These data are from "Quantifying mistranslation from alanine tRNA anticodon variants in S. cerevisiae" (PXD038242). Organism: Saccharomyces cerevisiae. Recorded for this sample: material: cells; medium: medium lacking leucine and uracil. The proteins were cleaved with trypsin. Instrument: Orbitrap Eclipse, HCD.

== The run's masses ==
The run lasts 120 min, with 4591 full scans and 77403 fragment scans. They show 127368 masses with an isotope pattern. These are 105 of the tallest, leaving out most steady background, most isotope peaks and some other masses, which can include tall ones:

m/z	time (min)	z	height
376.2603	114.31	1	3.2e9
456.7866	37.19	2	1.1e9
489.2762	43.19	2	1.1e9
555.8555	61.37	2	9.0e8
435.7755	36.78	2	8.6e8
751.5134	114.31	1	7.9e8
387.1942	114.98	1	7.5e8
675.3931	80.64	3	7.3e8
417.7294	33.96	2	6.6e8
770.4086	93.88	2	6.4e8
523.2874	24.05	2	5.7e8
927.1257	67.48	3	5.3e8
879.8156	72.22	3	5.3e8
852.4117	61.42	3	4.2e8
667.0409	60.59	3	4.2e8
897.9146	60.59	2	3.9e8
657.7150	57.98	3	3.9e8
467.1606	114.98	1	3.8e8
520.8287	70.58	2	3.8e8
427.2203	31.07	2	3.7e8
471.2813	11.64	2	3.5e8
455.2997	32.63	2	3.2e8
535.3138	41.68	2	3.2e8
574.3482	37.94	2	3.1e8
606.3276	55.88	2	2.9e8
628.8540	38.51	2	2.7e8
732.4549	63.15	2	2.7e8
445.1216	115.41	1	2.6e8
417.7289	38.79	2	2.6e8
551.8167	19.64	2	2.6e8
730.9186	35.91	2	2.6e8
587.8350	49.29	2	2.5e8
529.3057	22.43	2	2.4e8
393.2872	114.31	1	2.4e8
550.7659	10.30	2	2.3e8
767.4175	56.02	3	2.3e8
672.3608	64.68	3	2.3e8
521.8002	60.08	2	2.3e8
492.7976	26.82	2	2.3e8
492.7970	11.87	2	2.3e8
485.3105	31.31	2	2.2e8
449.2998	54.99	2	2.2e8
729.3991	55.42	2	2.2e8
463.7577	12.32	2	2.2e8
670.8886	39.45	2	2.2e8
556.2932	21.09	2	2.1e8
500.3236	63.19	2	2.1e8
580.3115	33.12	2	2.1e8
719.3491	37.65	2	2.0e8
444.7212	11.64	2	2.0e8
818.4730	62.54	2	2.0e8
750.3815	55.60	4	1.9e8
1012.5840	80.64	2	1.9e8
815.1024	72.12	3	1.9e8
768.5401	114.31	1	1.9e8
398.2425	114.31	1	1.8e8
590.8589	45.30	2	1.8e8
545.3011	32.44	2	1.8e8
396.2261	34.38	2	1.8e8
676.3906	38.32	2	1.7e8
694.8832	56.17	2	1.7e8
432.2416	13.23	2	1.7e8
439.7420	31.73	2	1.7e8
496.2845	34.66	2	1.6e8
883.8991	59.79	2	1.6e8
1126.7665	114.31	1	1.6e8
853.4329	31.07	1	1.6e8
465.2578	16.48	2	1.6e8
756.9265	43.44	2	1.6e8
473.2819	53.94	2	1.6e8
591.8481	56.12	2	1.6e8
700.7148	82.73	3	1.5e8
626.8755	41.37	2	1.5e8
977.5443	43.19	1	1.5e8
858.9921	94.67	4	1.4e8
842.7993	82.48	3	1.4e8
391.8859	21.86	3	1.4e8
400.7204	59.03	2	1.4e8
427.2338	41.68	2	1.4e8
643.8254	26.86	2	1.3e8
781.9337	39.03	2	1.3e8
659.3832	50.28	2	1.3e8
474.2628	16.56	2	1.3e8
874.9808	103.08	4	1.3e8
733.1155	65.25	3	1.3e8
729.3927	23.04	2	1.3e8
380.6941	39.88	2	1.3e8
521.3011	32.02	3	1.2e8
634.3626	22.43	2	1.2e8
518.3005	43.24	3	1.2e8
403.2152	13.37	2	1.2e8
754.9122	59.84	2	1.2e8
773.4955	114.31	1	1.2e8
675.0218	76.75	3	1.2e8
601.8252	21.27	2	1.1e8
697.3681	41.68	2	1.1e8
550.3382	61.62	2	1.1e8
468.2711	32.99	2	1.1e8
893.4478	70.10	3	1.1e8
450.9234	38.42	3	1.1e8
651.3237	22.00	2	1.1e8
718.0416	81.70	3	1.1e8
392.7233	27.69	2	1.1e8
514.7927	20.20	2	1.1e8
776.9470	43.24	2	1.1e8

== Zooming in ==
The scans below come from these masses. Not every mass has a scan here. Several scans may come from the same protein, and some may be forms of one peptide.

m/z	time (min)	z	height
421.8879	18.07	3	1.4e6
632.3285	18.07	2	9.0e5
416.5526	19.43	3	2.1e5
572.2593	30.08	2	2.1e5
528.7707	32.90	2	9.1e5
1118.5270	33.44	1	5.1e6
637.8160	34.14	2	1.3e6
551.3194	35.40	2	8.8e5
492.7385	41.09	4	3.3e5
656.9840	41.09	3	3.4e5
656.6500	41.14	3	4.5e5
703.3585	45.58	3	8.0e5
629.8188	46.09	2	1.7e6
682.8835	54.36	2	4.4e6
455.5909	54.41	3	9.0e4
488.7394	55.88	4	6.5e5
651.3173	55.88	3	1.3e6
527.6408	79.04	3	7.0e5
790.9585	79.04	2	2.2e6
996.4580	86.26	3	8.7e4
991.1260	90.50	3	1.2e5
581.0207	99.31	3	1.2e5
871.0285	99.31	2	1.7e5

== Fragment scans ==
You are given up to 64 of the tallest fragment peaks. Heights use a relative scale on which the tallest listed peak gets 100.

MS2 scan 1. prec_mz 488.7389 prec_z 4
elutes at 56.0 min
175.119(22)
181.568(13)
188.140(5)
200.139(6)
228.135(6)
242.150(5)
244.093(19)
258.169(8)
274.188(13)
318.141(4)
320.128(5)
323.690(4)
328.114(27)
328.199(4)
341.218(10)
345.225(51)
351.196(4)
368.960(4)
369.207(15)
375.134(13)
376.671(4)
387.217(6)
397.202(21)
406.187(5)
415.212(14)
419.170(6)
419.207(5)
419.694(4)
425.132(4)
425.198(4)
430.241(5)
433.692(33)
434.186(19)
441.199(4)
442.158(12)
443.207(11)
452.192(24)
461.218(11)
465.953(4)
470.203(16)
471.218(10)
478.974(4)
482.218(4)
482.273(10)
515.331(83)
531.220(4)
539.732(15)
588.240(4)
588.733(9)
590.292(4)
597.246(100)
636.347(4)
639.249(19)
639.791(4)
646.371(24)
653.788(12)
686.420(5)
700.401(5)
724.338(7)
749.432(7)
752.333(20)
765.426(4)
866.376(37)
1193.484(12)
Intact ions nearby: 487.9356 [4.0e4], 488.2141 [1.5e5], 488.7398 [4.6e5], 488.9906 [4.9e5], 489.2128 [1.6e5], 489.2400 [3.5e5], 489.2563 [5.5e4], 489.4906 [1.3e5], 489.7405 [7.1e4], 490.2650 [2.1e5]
Assigned peaks:
m/z 175.119: y1 +R
m/z 274.188: y2 +V
m/z 345.225: y3 +A
m/z 515.331: y4 +K[+42.0106]
m/z 258.169: y4²⁺
m/z 646.371: y5 +M
m/z 323.690: y5²⁺
m/z 639.249: b5
m/z 320.128: b5²⁺
m/z 752.333: b6 +I
m/z 376.671: b6²⁺
m/z 866.376: b7 +N
m/z 433.692: b7²⁺
m/z 482.218: b8²⁺ +P
m/z 539.732: b9²⁺ +D
m/z 1193.484: b10 +D
m/z 597.246: b10²⁺
m/z 653.788: b11²⁺ +L
m/z 328.199: y3-NH3
m/z 531.220: b9-NH3²⁺
m/z 588.240: b10-H2O²⁺
m/z 588.733: b10-NH3²⁺
m/z 724.338: a6
m/z 200.139: internal IN-CO
m/z 228.135: internal IN
m/z 242.150: internal K[+42.0106]A
m/z 328.114: internal PDD
m/z 341.218: internal K[+42.0106]AV
m/z 441.199: internal PDDL
m/z 442.158: internal NPDD
Candidates, best first:
  DDRDHINPDDLMK[+42.0106]AVR | very high, 99%

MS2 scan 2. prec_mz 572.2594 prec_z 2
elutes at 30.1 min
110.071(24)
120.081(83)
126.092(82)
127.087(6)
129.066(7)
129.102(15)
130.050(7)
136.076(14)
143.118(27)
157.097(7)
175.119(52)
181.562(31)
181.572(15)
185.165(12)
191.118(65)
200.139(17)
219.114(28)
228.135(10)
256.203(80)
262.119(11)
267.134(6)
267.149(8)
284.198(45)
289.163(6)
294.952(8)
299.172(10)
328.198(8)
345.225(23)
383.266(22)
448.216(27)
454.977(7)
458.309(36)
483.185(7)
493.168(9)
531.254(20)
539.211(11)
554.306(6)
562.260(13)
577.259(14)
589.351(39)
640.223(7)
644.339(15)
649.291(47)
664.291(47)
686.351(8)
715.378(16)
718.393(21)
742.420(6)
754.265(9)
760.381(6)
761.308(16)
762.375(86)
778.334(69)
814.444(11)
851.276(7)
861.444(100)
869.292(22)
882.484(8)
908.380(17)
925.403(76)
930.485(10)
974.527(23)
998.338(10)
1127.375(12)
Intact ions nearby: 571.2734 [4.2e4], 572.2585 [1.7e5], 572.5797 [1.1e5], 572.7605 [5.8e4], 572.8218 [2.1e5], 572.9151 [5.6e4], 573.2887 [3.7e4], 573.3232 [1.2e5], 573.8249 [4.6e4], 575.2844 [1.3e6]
Assigned peaks:
m/z 175.119: y1 +R
m/z 448.216: y4 +SGE
m/z 577.259: y5 +E
m/z 664.291: y6 +S
m/z 778.334: y7 +N
m/z 925.403: y8 +F
m/z 219.114: b2 +AF
m/z 761.308: y7-NH3
m/z 908.380: y8-NH3
m/z 191.118: a2
m/z 120.081: imm(F)
Candidates, best first:
  AFFNSESGER | very high, 99%

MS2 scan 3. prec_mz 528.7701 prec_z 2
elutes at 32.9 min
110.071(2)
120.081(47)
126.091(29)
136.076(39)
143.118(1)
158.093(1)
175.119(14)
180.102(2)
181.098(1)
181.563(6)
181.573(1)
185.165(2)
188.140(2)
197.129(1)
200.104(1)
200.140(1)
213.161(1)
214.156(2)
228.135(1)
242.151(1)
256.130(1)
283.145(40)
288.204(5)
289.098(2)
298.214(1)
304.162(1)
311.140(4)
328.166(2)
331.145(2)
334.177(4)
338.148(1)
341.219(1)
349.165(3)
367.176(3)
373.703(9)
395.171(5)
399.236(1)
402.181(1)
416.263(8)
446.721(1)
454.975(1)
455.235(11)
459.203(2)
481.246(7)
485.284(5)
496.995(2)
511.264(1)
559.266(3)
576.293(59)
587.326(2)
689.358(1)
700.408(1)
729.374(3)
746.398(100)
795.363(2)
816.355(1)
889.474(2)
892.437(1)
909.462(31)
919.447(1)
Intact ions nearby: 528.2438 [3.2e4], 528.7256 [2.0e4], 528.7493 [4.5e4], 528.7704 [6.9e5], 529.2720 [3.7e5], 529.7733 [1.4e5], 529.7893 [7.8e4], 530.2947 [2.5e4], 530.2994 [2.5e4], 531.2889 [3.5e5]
Assigned peaks:
m/z 175.119: y1 +R
m/z 288.204: y2 +L
m/z 416.263: y3 +Q
m/z 576.293: y4 +C[+57.0215]
m/z 746.398: y5 +K[+42.0106]
m/z 373.703: y5²⁺
m/z 909.462: y6 +Y
m/z 455.235: y6²⁺
m/z 311.140: b2 +FY
m/z 481.246: b3 +K[+42.0106]
m/z 158.093: y1-NH3
m/z 399.236: y3-NH3
m/z 559.266: y4-NH3
m/z 729.374: y5-NH3
m/z 892.437: y6-NH3
m/z 446.721: y6-NH3²⁺
m/z 283.145: a2
m/z 214.156: internal QL-CO
m/z 242.151: internal QL
m/z 289.098: internal C[+57.0215]Q
m/z 331.145: internal K[+42.0106]C[+57.0215]
m/z 334.177: internal YK[+42.0106]
m/z 402.181: internal C[+57.0215]QL
m/z 459.203: internal K[+42.0106]C[+57.0215]Q
m/z 120.081: imm(F)
m/z 126.091: imm(K(ac)-NH3)
m/z 136.076: imm(Y)
m/z 143.118: imm(K(ac))
Candidates, best first:
  FYK[+42.0106]C[+57.0215]QLR | very high, 99%

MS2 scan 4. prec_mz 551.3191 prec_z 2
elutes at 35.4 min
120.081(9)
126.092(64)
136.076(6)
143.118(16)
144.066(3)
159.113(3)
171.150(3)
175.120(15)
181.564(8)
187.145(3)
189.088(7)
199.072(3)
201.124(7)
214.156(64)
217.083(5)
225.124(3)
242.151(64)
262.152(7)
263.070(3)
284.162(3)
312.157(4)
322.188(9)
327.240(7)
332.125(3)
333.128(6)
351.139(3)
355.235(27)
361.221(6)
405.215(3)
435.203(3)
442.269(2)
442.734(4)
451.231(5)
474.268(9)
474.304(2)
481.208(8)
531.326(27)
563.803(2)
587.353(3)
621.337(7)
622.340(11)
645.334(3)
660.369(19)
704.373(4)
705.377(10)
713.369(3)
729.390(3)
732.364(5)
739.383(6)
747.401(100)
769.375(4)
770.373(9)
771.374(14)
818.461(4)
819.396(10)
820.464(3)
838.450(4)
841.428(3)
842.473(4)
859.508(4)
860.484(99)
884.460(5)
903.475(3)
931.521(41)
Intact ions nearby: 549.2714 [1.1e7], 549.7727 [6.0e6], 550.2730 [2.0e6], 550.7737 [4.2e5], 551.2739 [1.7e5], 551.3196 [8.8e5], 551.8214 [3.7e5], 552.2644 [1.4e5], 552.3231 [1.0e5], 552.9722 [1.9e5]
Assigned peaks:
m/z 175.120: y1 +R
m/z 262.152: y2 +S
m/z 361.221: y3 +V
m/z 474.304: y4 +L
m/z 531.326: y5 +G
m/z 660.369: y6 +E
m/z 747.401: y7 +S
m/z 860.484: y8 +I
m/z 931.521: y9 +A
m/z 242.151: b2 +K[+42.0106]A
m/z 355.235: b3 +I
m/z 442.269: b4 +S
m/z 729.390: y7-H2O
m/z 842.473: y8-H2O
m/z 225.124: b2-NH3
m/z 143.118: a1
m/z 214.156: a2
m/z 327.240: a3
m/z 189.088: internal SE-CO
m/z 199.072: internal SE-H2O
m/z 201.124: internal IS
m/z 217.083: internal SE
m/z 126.092: imm(K(ac)-NH3)
Candidates, best first:
  K[+42.0106]AISEGLVSR | very high, 99%

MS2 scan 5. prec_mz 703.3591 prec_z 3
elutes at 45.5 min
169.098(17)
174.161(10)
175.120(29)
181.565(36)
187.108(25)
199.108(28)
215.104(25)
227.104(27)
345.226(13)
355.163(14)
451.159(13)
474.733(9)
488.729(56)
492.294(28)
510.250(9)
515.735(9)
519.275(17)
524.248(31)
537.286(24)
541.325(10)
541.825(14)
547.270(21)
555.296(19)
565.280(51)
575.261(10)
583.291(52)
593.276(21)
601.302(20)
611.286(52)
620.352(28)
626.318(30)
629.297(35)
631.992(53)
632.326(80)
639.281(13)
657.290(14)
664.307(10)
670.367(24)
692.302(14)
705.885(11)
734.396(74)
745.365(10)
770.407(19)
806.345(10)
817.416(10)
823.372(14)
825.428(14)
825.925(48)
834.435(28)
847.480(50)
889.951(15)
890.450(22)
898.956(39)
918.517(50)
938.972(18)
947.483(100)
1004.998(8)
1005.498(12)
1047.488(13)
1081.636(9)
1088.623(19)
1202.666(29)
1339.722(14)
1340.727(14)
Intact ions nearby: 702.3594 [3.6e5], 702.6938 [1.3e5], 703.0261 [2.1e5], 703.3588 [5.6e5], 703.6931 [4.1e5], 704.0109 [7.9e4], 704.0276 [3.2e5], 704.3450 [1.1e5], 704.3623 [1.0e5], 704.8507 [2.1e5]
Assigned peaks:
m/z 175.120: y1 +R
m/z 345.226: y2 +K[+42.0106]
m/z 492.294: y3 +F
m/z 620.352: y4 +Q
m/z 734.396: y5 +N
m/z 847.480: y6 +L
m/z 918.517: y7 +A
m/z 1088.623: y8 +K[+42.0106]
m/z 1202.666: y9 +N
m/z 1339.722: y10 +H
m/z 670.367: y10²⁺
m/z 705.885: y11²⁺ +A
m/z 770.407: y12²⁺ +E
m/z 834.435: y13²⁺ +Q
m/z 898.956: y14²⁺ +E
m/z 947.483: y15²⁺ +P
m/z 631.992: y15³⁺
m/z 1004.998: y16²⁺ +D
m/z 215.104: b2 +VD
m/z 825.428: y13-H2O²⁺
m/z 825.925: y13-NH3²⁺
m/z 889.951: y14-H2O²⁺
m/z 890.450: y14-NH3²⁺
m/z 938.972: y15-NH3²⁺
m/z 187.108: a2
m/z 199.108: internal PE-CO
m/z 227.104: internal PE
m/z 355.163: internal PEQ
m/z 692.302: internal PEQEAH
m/z 632.326: y15³⁺ iso1
m/z 1005.498: y16²⁺ iso1
m/z 1340.727: y10 iso1
Candidates, best first:
  VDPEQEAHNK[+42.0106]ALNQFK[+42.0106]R | high, 90%

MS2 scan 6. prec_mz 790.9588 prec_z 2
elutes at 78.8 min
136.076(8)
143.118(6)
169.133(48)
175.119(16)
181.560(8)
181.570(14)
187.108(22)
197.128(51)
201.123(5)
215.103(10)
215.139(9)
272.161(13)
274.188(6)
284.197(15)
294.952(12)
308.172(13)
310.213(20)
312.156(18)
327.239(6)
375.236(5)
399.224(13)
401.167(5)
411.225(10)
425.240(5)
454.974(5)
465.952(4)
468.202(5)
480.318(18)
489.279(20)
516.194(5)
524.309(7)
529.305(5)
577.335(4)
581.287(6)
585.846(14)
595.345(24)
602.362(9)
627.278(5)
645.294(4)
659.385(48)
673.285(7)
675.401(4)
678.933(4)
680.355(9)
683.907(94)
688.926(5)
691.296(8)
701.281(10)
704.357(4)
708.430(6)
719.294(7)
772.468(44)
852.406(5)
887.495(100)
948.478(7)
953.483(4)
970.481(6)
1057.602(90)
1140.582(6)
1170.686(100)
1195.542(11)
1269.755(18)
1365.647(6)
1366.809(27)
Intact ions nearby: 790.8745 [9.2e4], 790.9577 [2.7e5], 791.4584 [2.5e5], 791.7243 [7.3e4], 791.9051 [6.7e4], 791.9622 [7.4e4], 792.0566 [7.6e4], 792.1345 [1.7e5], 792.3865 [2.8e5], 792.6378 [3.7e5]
Assigned peaks:
m/z 175.119: y1 +R
m/z 274.188: y2 +V
m/z 375.236: y3 +T
m/z 489.279: y4 +N
m/z 602.362: y5 +I
m/z 659.385: y6 +G
m/z 772.468: y7 +L
m/z 887.495: y8 +D
m/z 1057.602: y9 +K[+42.0106]
m/z 529.305: y9²⁺
m/z 1170.686: y10 +L
m/z 585.846: y10²⁺
m/z 1269.755: y11 +V
m/z 1366.809: y12 +P
m/z 683.907: y12²⁺
m/z 215.103: b2 +DV
m/z 312.156: b3 +P
m/z 411.225: b4 +V
m/z 524.309: b5 +L
m/z 577.335: y10-NH3²⁺
m/z 675.401: y12-NH3²⁺
m/z 187.108: a2
m/z 169.133: internal VP-CO
m/z 197.128: internal VP
m/z 201.123: internal TV
m/z 284.197: internal LK[+42.0106]
m/z 310.213: internal PVL
m/z 399.224: internal LK[+42.0106]D
m/z 480.318: internal PVLK[+42.0106]
m/z 595.345: internal PVLK[+42.0106]D
m/z 708.430: internal PVLK[+42.0106]DL
m/z 143.118: imm(K(ac))
Candidates, best first:
  DVPVLK[+42.0106]DLGINTVR | very high, 99%

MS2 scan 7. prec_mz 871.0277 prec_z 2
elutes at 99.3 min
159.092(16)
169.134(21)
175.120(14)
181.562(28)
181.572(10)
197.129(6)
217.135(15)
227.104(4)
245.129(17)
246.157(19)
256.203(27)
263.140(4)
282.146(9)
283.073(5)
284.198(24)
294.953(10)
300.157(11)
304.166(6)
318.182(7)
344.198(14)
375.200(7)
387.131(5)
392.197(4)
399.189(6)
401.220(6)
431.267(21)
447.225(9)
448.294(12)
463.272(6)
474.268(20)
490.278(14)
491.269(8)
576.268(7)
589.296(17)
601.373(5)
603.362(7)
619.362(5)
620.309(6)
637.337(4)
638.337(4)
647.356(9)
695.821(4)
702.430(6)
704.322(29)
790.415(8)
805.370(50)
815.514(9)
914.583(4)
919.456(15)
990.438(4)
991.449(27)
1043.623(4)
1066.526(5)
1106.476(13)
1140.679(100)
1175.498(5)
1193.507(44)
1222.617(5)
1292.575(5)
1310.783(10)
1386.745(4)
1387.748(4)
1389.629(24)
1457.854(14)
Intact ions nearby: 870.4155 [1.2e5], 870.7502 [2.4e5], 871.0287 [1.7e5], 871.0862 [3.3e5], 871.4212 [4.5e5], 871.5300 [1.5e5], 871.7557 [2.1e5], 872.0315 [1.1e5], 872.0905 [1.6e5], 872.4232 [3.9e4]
Assigned peaks:
m/z 175.120: y1 +R
m/z 246.157: y2 +A
m/z 490.278: y4 +PF
m/z 603.362: y5 +L
m/z 702.430: y6 +V
m/z 815.514: y7 +L
m/z 914.583: y8 +V
m/z 1043.623: y9 +E
m/z 1140.679: y10 +P
m/z 1310.783: y11 +K[+42.0106]
m/z 1457.854: y12 +F
m/z 284.198: b2 +K[+42.0106]L
m/z 431.267: b3 +F
m/z 601.373: b4 +K[+42.0106]
m/z 256.203: a2
Candidates, best first:
  K[+42.0106]LFK[+42.0106]PEVLVLPFAR | high, 90%

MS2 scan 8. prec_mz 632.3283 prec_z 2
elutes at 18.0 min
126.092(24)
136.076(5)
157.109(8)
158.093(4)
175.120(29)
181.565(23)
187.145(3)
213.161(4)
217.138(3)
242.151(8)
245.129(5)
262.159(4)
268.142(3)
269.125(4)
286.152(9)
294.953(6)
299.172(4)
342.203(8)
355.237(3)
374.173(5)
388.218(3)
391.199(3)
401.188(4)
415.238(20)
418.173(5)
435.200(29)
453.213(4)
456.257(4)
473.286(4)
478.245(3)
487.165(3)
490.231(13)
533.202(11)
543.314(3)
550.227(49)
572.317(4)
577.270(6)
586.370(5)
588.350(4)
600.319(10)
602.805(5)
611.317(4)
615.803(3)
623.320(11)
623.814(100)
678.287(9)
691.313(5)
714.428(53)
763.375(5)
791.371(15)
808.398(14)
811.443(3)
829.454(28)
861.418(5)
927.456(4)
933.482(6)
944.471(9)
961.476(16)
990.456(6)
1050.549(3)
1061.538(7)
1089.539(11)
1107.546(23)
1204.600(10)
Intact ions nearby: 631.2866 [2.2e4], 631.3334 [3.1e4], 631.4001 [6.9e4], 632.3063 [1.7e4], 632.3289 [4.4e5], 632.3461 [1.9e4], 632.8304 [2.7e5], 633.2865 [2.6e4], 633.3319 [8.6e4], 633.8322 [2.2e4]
Assigned peaks:
m/z 175.120: y1 +R
m/z 473.286: y3 +K[+42.0106]Q
m/z 586.370: y4 +L
m/z 714.428: y5 +Q
m/z 829.454: y6 +D
m/z 1107.546: y8 +YD
m/z 435.200: b3 +RYD
m/z 550.227: b4 +D
m/z 678.287: b5 +Q
m/z 791.371: b6 +L
m/z 961.476: b7 +K[+42.0106]
m/z 1089.539: b8 +Q
m/z 157.109: y1-H2O
m/z 158.093: y1-NH3
m/z 286.152: y2-NH3
m/z 456.257: y3-NH3
m/z 811.443: y6-H2O
m/z 927.456: y7-NH3
m/z 418.173: b3-NH3
m/z 533.202: b4-NH3
m/z 763.375: a6
m/z 933.482: a7
m/z 1061.538: a8
m/z 623.320: precursor-H2O²⁺
m/z 623.814: precursor-NH3²⁺
m/z 242.151: internal QL
m/z 299.172: internal K[+42.0106]Q
m/z 126.092: imm(K(ac)-NH3)
m/z 136.076: imm(Y)
Candidates, best first:
  RYDDQLK[+42.0106]QR | very high, 99%

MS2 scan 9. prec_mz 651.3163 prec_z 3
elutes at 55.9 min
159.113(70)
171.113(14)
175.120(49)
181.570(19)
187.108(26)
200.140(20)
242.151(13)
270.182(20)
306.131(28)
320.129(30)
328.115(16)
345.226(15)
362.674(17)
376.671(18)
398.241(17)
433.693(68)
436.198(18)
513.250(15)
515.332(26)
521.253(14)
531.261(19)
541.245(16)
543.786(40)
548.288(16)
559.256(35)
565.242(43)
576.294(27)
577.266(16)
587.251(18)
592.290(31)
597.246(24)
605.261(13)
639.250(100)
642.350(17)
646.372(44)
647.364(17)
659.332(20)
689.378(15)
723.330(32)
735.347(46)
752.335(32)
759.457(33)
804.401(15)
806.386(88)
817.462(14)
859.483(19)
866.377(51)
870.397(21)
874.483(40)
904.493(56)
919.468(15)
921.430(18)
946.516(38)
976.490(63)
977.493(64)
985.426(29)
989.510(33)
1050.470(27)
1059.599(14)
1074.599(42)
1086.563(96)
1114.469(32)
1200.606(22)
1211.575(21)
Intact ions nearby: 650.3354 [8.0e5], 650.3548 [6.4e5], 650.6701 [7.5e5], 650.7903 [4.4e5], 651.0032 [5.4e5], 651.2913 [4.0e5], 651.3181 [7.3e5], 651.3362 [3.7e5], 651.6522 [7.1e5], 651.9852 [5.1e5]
The same neutral mass as scan 1, at another charge and at about the same time. Recurring here: that scan's b6²⁺, b7, b7²⁺, b10²⁺, y1, y3, y4 and y5.
Assigned peaks:
m/z 175.120: y1 +R
m/z 345.226: y3 +AV
m/z 515.332: y4 +K[+42.0106]
m/z 646.372: y5 +M
m/z 759.457: y6 +L
m/z 874.483: y7 +D
m/z 989.510: y8 +D
m/z 1086.563: y9 +P
m/z 543.786: y9²⁺
m/z 1200.606: y10 +N
m/z 639.250: b5
m/z 320.129: b5²⁺
m/z 752.335: b6 +I
m/z 376.671: b6²⁺
m/z 866.377: b7 +N
m/z 433.693: b7²⁺
m/z 597.246: b10²⁺ +PDD
m/z 592.290: y10-NH3²⁺
m/z 328.115: internal PDD
Candidates, best first:
  DDRDHINPDDLMK[+42.0106]AVR | very high, 99%

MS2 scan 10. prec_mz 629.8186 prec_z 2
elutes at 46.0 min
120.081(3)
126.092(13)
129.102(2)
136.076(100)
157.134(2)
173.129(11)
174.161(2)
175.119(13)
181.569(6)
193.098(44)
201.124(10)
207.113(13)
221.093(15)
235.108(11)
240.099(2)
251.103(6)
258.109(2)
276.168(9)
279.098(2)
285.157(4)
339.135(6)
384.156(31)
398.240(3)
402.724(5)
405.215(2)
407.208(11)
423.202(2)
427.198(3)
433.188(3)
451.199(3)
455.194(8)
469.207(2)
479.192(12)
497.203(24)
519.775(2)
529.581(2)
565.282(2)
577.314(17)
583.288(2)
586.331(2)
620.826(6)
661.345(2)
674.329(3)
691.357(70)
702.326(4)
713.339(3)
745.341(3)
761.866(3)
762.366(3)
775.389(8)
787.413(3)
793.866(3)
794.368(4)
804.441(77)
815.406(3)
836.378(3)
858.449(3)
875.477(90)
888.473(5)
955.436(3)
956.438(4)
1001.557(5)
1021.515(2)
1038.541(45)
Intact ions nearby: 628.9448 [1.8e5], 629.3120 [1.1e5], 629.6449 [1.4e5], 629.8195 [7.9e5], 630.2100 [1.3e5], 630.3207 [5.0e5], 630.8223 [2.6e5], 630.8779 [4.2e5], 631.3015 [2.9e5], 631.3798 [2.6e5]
Assigned peaks:
m/z 175.119: y1 +R
m/z 276.168: y2 +T
m/z 407.208: y3 +M
m/z 577.314: y4 +K[+42.0106]
m/z 691.357: y5 +N
m/z 804.441: y6 +L
m/z 402.724: y6²⁺
m/z 875.477: y7 +A
m/z 1038.541: y8 +Y
m/z 519.775: y8²⁺
m/z 221.093: b2 +GY
m/z 384.156: b3 +Y
m/z 455.194: b4 +A
m/z 674.329: y5-NH3
m/z 787.413: y6-NH3
m/z 858.449: y7-NH3
m/z 1021.515: y8-NH3
m/z 193.098: a2
m/z 427.198: a4
m/z 207.113: internal YA-CO
m/z 235.108: internal YA
m/z 285.157: internal NK[+42.0106]
m/z 398.240: internal LNK[+42.0106]
m/z 126.092: imm(K(ac)-NH3)
m/z 136.076: imm(Y)
Candidates, best first:
  GYYALNK[+42.0106]MTR | very high, 99%

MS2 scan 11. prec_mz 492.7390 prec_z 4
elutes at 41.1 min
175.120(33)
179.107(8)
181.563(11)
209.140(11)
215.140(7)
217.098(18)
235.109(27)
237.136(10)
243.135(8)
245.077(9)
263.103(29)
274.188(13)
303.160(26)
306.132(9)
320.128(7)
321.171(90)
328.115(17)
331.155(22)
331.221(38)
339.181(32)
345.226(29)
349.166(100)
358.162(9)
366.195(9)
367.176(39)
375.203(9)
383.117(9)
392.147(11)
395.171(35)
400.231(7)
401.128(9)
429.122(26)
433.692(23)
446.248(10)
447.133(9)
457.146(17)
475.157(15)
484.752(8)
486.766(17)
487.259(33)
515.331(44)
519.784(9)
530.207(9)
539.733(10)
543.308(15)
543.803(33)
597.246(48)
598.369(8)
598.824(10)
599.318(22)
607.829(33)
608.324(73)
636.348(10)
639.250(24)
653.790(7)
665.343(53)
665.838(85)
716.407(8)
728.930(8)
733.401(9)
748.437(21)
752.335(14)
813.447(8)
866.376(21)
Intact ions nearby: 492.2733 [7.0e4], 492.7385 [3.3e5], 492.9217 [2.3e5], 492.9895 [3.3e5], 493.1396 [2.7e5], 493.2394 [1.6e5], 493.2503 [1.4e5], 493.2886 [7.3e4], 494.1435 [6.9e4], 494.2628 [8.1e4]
Against scan 9, this peptide measures about 16.00 Da heavier. Recurring here: that scan's b5²⁺, b6, b7, b7²⁺, b10²⁺, y1, y3 and y4.
Assigned peaks:
m/z 175.120: y1 +R
m/z 274.188: y2 +V
m/z 345.226: y3 +A
m/z 515.331: y4 +K[+42.0106]
m/z 665.343: y11²⁺
m/z 639.250: b5
m/z 320.128: b5²⁺
m/z 752.335: b6 +I
m/z 866.376: b7 +N
m/z 433.692: b7²⁺
m/z 539.733: b9²⁺ +PD
m/z 597.246: b10²⁺ +D
m/z 653.790: b11²⁺ +L
m/z 598.369: y5-CH4SO
m/z 328.115: internal PDD
Candidates, best first:
  DDRDHINPDDLM[+15.9949]K[+42.0106]AVR | very high, 99%

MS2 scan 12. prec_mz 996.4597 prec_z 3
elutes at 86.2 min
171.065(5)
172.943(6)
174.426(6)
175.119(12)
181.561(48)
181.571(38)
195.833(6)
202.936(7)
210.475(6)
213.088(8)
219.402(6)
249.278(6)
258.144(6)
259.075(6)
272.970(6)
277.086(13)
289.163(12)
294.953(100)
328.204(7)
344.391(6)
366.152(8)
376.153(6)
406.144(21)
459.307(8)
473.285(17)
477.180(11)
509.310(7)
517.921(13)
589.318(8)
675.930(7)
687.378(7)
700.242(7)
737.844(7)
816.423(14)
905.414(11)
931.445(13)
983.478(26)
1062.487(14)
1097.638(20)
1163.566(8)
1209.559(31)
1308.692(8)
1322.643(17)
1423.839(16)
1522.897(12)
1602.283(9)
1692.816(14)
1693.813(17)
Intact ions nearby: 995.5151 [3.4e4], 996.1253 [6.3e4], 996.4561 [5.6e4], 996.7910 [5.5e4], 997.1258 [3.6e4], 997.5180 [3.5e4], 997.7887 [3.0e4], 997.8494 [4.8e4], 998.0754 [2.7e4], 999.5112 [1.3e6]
Assigned peaks:
m/z 175.119: y1 +R
m/z 289.163: y3 +GG
m/z 473.285: y5 +AI
m/z 687.378: y7 +VD
m/z 816.423: y8 +E
m/z 931.445: y9 +D
m/z 1062.487: y10 +M
m/z 1209.559: y11 +F
m/z 1322.643: y12 +I
m/z 1692.816: y15 +PC[+57.0215]I
m/z 277.086: b2 +EM[+15.9949]
m/z 213.088: b2-CH4SO
m/z 259.075: b2-H2O
m/z 406.144: b3-H2O
m/z 477.180: b4-H2O
m/z 366.152: internal M[+15.9949]FA
m/z 1693.813: y15 iso1
Candidates, best first:
  EM[+15.9949]FAYAK[+42.0106]EHEPC[+57.0215]IIFMDEVDAIGGR picked at isotope +1 | high, 90%

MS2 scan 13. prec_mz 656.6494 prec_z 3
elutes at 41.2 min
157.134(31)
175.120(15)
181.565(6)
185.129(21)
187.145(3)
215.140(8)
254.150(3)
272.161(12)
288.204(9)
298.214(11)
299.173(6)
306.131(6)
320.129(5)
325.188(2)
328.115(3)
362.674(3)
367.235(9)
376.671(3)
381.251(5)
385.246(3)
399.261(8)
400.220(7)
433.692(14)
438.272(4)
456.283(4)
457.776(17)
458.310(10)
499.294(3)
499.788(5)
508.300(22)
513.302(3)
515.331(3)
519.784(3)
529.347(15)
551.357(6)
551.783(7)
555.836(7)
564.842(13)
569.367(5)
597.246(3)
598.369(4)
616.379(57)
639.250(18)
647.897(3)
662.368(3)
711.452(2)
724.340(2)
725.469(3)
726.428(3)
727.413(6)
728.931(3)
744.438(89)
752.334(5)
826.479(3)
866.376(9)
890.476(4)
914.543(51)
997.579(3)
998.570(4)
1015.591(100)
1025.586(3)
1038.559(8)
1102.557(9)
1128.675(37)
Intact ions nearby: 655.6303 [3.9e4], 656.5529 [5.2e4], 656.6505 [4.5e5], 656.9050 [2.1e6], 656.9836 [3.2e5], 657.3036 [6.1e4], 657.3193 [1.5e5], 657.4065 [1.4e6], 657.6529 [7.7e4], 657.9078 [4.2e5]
The same neutral mass as scan 11, at another charge and at about the same time. Recurring here: that scan's b5, b5²⁺, b6, b7, b7²⁺, b10²⁺, y1 and y4.
Assigned peaks:
m/z 175.120: y1 +R
m/z 515.331: y4 +K[+42.0106]AV
m/z 662.368: y5 +M[+15.9949]
m/z 890.476: y7 +DL
m/z 1102.557: y9 +PD
m/z 551.783: y9²⁺
m/z 639.250: b5
m/z 320.129: b5²⁺
m/z 752.334: b6 +I
m/z 376.671: b6²⁺
m/z 866.376: b7 +N
m/z 433.692: b7²⁺
m/z 597.246: b10²⁺ +PDD
m/z 598.369: y5-CH4SO
m/z 711.452: y6-CH4SO
m/z 826.479: y7-CH4SO
m/z 1038.559: y9-CH4SO
m/z 519.784: y9-CH4SO²⁺
m/z 724.340: a6
Candidates, best first:
  DDRDHINPDDLM[+15.9949]K[+42.0106]AVR | high, 90%

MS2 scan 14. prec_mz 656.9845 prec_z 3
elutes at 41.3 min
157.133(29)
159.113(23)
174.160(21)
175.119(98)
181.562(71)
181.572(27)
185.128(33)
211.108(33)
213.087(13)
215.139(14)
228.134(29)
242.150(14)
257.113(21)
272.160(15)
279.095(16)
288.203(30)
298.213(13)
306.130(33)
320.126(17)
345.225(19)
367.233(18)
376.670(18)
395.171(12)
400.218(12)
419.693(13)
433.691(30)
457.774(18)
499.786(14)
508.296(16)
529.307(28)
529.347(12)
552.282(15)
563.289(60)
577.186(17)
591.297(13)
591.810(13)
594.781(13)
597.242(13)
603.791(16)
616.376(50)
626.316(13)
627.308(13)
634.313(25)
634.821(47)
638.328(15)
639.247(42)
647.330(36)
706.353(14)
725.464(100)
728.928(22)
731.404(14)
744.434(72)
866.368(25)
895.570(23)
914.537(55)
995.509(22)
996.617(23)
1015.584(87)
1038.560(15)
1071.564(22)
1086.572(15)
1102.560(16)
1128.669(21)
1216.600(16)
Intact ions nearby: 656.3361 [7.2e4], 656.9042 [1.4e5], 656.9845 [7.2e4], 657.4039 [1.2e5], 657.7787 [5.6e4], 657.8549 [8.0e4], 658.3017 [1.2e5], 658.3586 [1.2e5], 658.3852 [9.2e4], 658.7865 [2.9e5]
Assigned peaks:
m/z 175.119: y1 +R
m/z 345.225: y3 +AV
m/z 1102.560: y9
m/z 1216.600: y10 +N
m/z 639.247: b5
m/z 320.126: b5²⁺
m/z 376.670: b6²⁺ +I
m/z 866.368: b7 +N
m/z 433.691: b7²⁺
m/z 597.242: b10²⁺ +PDD
m/z 1038.560: y9-CH4SO
Candidates, best first:
  DDRDHINPDDLM[+15.9949]K[+42.0106]AVR picked at isotope +1 | moderate, 65%
  none of these | very low, 35%

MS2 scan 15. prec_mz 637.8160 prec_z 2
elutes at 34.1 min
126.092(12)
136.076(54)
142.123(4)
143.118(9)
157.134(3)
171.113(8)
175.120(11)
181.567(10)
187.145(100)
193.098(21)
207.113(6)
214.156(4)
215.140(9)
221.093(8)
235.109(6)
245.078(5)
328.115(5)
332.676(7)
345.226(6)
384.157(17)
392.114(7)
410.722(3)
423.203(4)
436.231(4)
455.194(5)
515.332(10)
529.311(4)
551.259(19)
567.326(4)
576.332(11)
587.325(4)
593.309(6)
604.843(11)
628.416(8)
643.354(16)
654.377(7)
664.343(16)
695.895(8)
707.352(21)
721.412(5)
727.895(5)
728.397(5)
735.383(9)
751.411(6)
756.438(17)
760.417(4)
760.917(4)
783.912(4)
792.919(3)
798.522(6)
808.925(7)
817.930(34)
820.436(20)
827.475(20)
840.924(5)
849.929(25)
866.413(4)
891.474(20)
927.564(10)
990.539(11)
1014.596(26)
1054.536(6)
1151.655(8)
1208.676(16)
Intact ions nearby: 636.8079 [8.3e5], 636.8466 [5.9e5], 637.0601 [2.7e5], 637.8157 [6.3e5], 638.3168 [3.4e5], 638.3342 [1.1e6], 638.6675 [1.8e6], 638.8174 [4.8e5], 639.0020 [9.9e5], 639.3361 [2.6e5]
Relative to scan 10, this peptide measures about 15.99 Da heavier. Recurring here: that scan's b2, b3, b4 and y1. Moved by the same mass, divided by the ion's charge: that scan's y3 to 423.203, y4 to 593.309, y5 to 707.352, y6 to 820.436, y6²⁺ to 410.722.
Assigned peaks:
m/z 175.120: y1 +R
m/z 423.203: y3 +M[+15.9949]T
m/z 593.309: y4 +K[+42.0106]
m/z 707.352: y5 +N
m/z 820.436: y6 +L
m/z 410.722: y6²⁺
m/z 891.474: y7 +A
m/z 1054.536: y8 +Y
m/z 221.093: b2 +GY
m/z 384.157: b3 +Y
m/z 455.194: b4 +A
m/z 529.311: y4-CH4SO
m/z 643.354: y5-CH4SO
m/z 756.438: y6-CH4SO
m/z 827.475: y7-CH4SO
m/z 990.539: y8-CH4SO
m/z 193.098: a2
m/z 126.092: imm(K(ac)-NH3)
m/z 136.076: imm(Y)
m/z 143.118: imm(K(ac))
Candidates, best first:
  GYYALNK[+42.0106]M[+15.9949]TR | very high, 99%

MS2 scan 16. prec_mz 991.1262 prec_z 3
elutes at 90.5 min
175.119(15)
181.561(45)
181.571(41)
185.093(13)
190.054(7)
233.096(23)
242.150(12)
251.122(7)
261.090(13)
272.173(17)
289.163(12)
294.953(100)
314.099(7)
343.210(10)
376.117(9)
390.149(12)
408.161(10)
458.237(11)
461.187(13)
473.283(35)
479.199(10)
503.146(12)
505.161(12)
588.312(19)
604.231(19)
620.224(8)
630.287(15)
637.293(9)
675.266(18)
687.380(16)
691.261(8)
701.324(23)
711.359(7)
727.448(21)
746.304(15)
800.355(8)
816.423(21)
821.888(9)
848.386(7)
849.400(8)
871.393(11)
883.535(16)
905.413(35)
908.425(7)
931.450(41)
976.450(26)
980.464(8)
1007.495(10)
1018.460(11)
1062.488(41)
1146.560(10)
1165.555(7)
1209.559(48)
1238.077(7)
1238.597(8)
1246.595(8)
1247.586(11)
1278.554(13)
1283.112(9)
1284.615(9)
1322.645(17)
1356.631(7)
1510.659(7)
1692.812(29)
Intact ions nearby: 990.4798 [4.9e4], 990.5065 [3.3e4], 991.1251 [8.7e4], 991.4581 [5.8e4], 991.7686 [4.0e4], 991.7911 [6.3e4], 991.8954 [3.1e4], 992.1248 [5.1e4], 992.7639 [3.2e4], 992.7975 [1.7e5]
Assigned peaks:
m/z 175.119: y1 +R
m/z 289.163: y3 +GG
m/z 473.283: y5 +AI
m/z 588.312: y6 +D
m/z 687.380: y7 +V
m/z 816.423: y8 +E
m/z 931.450: y9 +D
m/z 1062.488: y10 +M
m/z 1209.559: y11 +F
m/z 1322.645: y12 +I
m/z 1692.812: y15 +PC[+57.0215]I
m/z 1246.595: y21²⁺
m/z 261.090: b2 +EM
m/z 408.161: b3 +F
m/z 479.199: b4 +A
m/z 1278.554: b10
m/z 1238.077: y21-NH3²⁺
m/z 390.149: b3-H2O
m/z 461.187: b4-H2O
m/z 233.096: a2
m/z 242.150: internal AIG
m/z 376.117: internal MDE
Candidates, best first:
  EMFAYAK[+42.0106]EHEPC[+57.0215]IIFMDEVDAIGGR picked at isotope +1 | very high, 99%

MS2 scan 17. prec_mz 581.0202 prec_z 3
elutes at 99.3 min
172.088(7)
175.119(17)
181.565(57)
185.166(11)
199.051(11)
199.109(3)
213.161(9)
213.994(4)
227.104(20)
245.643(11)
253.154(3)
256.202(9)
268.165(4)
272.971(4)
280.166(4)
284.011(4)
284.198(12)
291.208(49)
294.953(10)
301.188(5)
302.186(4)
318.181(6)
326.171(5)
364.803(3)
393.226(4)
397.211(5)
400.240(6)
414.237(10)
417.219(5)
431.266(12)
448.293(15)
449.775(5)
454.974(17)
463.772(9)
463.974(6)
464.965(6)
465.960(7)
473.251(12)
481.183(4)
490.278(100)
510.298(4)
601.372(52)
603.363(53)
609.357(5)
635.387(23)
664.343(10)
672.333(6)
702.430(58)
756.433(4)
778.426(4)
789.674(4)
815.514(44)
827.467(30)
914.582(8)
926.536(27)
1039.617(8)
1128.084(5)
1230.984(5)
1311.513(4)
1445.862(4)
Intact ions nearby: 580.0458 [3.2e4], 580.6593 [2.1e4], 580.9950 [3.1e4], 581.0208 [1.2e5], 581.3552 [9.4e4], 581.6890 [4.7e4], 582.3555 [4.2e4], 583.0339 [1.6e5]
Same neutral mass as scan 7, in a different charge state and at about the same time. The peaks in common include that scan's b3, b4, y1, y4, y5, y6, y7 and y8.
Assigned peaks:
m/z 175.119: y1 +R
m/z 393.226: y3 +FA
m/z 490.278: y4 +P
m/z 245.643: y4²⁺
m/z 603.363: y5 +L
m/z 302.186: y5²⁺
m/z 702.430: y6 +V
m/z 815.514: y7 +L
m/z 914.582: y8 +V
m/z 284.198: b2 +K[+42.0106]L
m/z 431.266: b3 +F
m/z 601.372: b4 +K[+42.0106]
m/z 301.188: b4²⁺
m/z 827.467: b6 +PE
m/z 414.237: b6²⁺
m/z 926.536: b7 +V
m/z 463.772: b7²⁺
m/z 1039.617: b8 +L
m/z 473.251: y4-NH3
m/z 256.202: a2
m/z 185.166: internal VL-CO
m/z 199.109: internal PE-CO
m/z 213.161: internal VL
m/z 227.104: internal PE
m/z 268.165: internal K[+42.0106]P
m/z 318.181: internal FK[+42.0106]
m/z 326.171: internal PEV
m/z 397.211: internal K[+42.0106]PE
Candidates, best first:
  K[+42.0106]LFK[+42.0106]PEVLVLPFAR | high, 90%

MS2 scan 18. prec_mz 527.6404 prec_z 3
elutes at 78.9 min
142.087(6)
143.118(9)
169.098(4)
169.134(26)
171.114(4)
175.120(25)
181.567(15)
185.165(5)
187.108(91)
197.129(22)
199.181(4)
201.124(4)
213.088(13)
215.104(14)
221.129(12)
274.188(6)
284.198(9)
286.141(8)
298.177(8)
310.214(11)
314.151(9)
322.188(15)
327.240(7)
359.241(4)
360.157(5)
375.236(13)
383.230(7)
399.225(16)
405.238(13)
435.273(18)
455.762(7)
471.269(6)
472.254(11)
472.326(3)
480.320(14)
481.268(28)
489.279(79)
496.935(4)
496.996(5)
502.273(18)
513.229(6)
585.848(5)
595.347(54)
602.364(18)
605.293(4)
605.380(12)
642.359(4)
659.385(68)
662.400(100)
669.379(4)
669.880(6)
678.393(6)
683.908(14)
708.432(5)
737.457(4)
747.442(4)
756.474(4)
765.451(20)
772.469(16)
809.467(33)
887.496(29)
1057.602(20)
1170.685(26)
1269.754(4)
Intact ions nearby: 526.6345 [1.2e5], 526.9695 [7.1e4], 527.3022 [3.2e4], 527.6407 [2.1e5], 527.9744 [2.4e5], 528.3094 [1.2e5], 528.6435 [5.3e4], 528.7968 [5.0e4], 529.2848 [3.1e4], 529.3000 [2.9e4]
The same neutral mass as scan 6, at another charge and at about the same time. The peaks in common include scan 6's y6, y7, y8, y9, y10, y10²⁺, y11 and y12²⁺.
Assigned peaks:
m/z 175.120: y1 +R
m/z 274.188: y2 +V
m/z 375.236: y3 +T
m/z 489.279: y4 +N
m/z 602.364: y5 +I
m/z 659.385: y6 +G
m/z 772.469: y7 +L
m/z 887.496: y8 +D
m/z 1057.602: y9 +K[+42.0106]
m/z 1170.685: y10 +L
m/z 585.848: y10²⁺
m/z 1269.754: y11 +V
m/z 683.908: y12²⁺ +P
m/z 215.104: b2 +DV
m/z 471.269: y4-H2O
m/z 472.254: y4-NH3
m/z 642.359: y6-NH3
m/z 481.268: b9-H2O²⁺
m/z 187.108: a2
m/z 169.134: internal VP-CO
m/z 171.114: internal LG
m/z 197.129: internal VP
m/z 201.124: internal TV
m/z 284.198: internal LK[+42.0106]
m/z 286.141: internal K[+42.0106]D
m/z 310.214: internal PVL
m/z 399.225: internal LK[+42.0106]D
m/z 480.320: internal PVLK[+42.0106]
m/z 595.347: internal PVLK[+42.0106]D
m/z 708.432: internal PVLK[+42.0106]DL
m/z 143.118: imm(K(ac))
Candidates, best first:
  DVPVLK[+42.0106]DLGINTVR | very high, 99%

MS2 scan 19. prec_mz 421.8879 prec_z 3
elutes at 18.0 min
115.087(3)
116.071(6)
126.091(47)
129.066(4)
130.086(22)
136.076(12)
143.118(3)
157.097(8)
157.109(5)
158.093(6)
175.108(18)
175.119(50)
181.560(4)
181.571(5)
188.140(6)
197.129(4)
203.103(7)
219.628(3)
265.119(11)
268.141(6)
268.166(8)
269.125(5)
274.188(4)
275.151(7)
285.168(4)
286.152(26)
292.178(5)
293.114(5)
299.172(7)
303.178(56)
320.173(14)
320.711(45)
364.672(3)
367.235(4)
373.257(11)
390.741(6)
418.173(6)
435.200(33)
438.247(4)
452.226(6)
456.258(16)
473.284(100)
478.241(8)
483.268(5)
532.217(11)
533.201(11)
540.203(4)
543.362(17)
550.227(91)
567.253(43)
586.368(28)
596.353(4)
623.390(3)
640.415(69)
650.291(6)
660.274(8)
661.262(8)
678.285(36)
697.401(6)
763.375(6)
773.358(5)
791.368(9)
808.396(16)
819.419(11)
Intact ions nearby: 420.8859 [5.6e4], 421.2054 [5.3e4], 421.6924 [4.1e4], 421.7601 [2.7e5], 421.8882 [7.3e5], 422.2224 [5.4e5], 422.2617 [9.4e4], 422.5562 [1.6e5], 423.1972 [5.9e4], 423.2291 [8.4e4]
The same neutral mass as scan 8, at another charge and at about the same time. Recurring here: scan 8's b3, b4, b5, b6, y1, y3 and y4.
Assigned peaks:
m/z 175.119: y1 +R
m/z 303.178: y2 +Q
m/z 473.284: y3 +K[+42.0106]
m/z 586.368: y4 +L
m/z 320.173: b2 +RY
m/z 435.200: b3 +D
m/z 550.227: b4 +D
m/z 678.285: b5 +Q
m/z 791.368: b6 +L
m/z 157.109: y1-H2O
m/z 158.093: y1-NH3
m/z 285.168: y2-H2O
m/z 286.152: y2-NH3
m/z 456.258: y3-NH3
m/z 697.401: y5-NH3
m/z 418.173: b3-NH3
m/z 532.217: b4-H2O
m/z 533.201: b4-NH3
m/z 660.274: b5-H2O
m/z 661.262: b5-NH3
m/z 773.358: b6-H2O
m/z 292.178: a2
m/z 650.291: a5
m/z 763.375: a6
m/z 299.172: internal K[+42.0106]Q
m/z 126.091: imm(K(ac)-NH3)
m/z 136.076: imm(Y)
m/z 143.118: imm(K(ac))
Candidates, best first:
  RYDDQLK[+42.0106]QR | very high, 99%

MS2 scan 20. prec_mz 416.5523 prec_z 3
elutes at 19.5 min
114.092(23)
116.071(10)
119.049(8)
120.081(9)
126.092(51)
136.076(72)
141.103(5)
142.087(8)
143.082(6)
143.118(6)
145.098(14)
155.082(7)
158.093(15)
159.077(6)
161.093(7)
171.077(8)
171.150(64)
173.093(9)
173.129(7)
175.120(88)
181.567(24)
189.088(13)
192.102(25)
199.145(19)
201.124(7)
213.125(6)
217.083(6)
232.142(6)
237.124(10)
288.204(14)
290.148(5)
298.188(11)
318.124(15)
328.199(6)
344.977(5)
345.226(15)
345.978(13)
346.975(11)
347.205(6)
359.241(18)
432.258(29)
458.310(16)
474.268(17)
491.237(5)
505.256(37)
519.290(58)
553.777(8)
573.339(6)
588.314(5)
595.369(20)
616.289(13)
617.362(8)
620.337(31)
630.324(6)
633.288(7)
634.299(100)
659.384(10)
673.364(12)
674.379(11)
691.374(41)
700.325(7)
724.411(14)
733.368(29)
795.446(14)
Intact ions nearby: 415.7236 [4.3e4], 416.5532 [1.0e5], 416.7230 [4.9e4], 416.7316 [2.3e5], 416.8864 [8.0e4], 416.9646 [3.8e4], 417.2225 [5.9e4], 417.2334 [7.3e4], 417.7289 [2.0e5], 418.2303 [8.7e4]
Assigned peaks:
m/z 175.120: y1 +R
m/z 288.204: y2 +I
m/z 359.241: y3 +A
m/z 458.310: y4 +V
m/z 595.369: y5 +H
m/z 298.188: y5²⁺
m/z 724.411: y6 +E
m/z 795.446: y7 +A
m/z 158.093: y1-NH3
m/z 237.124: a2
m/z 136.076: imm(Y)
Candidates, best first:
  YTSTAEHVAIR | very high, 99%

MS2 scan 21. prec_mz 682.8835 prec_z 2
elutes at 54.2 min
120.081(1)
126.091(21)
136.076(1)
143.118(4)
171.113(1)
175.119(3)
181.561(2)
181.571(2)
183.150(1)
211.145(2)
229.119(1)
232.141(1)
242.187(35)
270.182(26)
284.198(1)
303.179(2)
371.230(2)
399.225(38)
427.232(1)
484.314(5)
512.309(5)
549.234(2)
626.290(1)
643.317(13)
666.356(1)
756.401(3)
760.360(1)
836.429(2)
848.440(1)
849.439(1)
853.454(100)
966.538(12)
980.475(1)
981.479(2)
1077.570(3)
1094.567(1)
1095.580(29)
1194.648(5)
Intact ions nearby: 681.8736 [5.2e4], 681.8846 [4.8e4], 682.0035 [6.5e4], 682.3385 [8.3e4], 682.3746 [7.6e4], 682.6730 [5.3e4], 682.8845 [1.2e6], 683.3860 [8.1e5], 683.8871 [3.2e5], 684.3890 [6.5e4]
Assigned peaks:
m/z 175.119: y1 +R
m/z 232.141: y2 +G
m/z 303.179: y3 +A
m/z 643.317: y6 +PNE
m/z 756.401: y7 +L
m/z 853.454: y8 +P
m/z 427.232: y8²⁺
m/z 966.538: y9 +I
m/z 1095.580: y10 +E
m/z 1194.648: y11 +V
m/z 270.182: b2 +K[+42.0106]V
m/z 399.225: b3 +E
m/z 512.309: b4 +I
m/z 626.290: y6-NH3
m/z 836.429: y8-NH3
m/z 1077.570: y10-H2O
m/z 143.118: a1
m/z 242.187: a2
m/z 371.230: a3
m/z 484.314: a4
m/z 183.150: internal IP-CO
m/z 211.145: internal IP
m/z 229.119: internal VE
m/z 126.091: imm(K(ac)-NH3)
Candidates, best first:
  K[+42.0106]VEIPLPNEAGR | very high, 99%

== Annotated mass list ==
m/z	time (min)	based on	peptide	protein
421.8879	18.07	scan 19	RYDDQLK[+42.0106]QR	RPT4
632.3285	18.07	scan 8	RYDDQLK[+42.0106]QR	RPT4
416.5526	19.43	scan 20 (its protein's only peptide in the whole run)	YTSTAEHVAIR	TAH1 (rests on one peptide)
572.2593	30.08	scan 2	AFFNSESGER	GAS5
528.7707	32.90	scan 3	FYK[+42.0106]C[+57.0215]QLR	PMT4
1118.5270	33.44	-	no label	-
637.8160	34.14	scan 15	GYYALNK[+42.0106]M[+15.9949]TR	PMT4
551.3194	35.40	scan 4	K[+42.0106]AISEGLVSR	GRE3
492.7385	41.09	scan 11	DDRDHINPDDLM[+15.9949]K[+42.0106]AVR	RPT4
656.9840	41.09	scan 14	DDRDHINPDDLM[+15.9949]K[+42.0106]AVR picked at isotope +1 (uncertain)	RPT4, if the peptide is right
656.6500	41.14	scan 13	DDRDHINPDDLM[+15.9949]K[+42.0106]AVR	RPT4
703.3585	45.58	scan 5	VDPEQEAHNK[+42.0106]ALNQFK[+42.0106]R	RPT4
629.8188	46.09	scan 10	GYYALNK[+42.0106]MTR	PMT4
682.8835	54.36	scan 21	K[+42.0106]VEIPLPNEAGR	RPT4
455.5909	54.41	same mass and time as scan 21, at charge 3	K[+42.0106]VEIPLPNEAGR	RPT4
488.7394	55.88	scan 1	DDRDHINPDDLMK[+42.0106]AVR	RPT4
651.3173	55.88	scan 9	DDRDHINPDDLMK[+42.0106]AVR	RPT4
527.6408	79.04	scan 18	DVPVLK[+42.0106]DLGINTVR	GAS5
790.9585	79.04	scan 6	DVPVLK[+42.0106]DLGINTVR	GAS5
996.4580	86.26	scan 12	EM[+15.9949]FAYAK[+42.0106]EHEPC[+57.0215]IIFMDEVDAIGGR picked at isotope +1	RPT4
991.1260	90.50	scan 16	EMFAYAK[+42.0106]EHEPC[+57.0215]IIFMDEVDAIGGR picked at isotope +1	RPT4
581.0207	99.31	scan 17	K[+42.0106]LFK[+42.0106]PEVLVLPFAR	GNT1
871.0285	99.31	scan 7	K[+42.0106]LFK[+42.0106]PEVLVLPFAR	GNT1

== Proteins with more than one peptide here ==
- Scans 1, 5, 8, 9, 11, 12, 13, 16, 19 and 21: 5 peptides of 26S proteasome subunit RPT4 (RPT4, P53549). These scans cover residues 46-62, 69-77, 265-289, 346-357 and 405-420 of its 437 residues. Scan 14 may belong here too.
- Scans 2, 6 and 18: 2 peptides of 1,3-beta-glucanosyltransferase GAS5 (GAS5, Q08193). These scans cover residues 36-45 and 74-87 of its 484 residues.
- Scans 3, 10 and 15: 2 peptides of Dolichyl-phosphate-mannose--protein mannosyltransferase 4 (PMT4, P46971). These scans cover residues 210-216 and 624-633 of its 762 residues.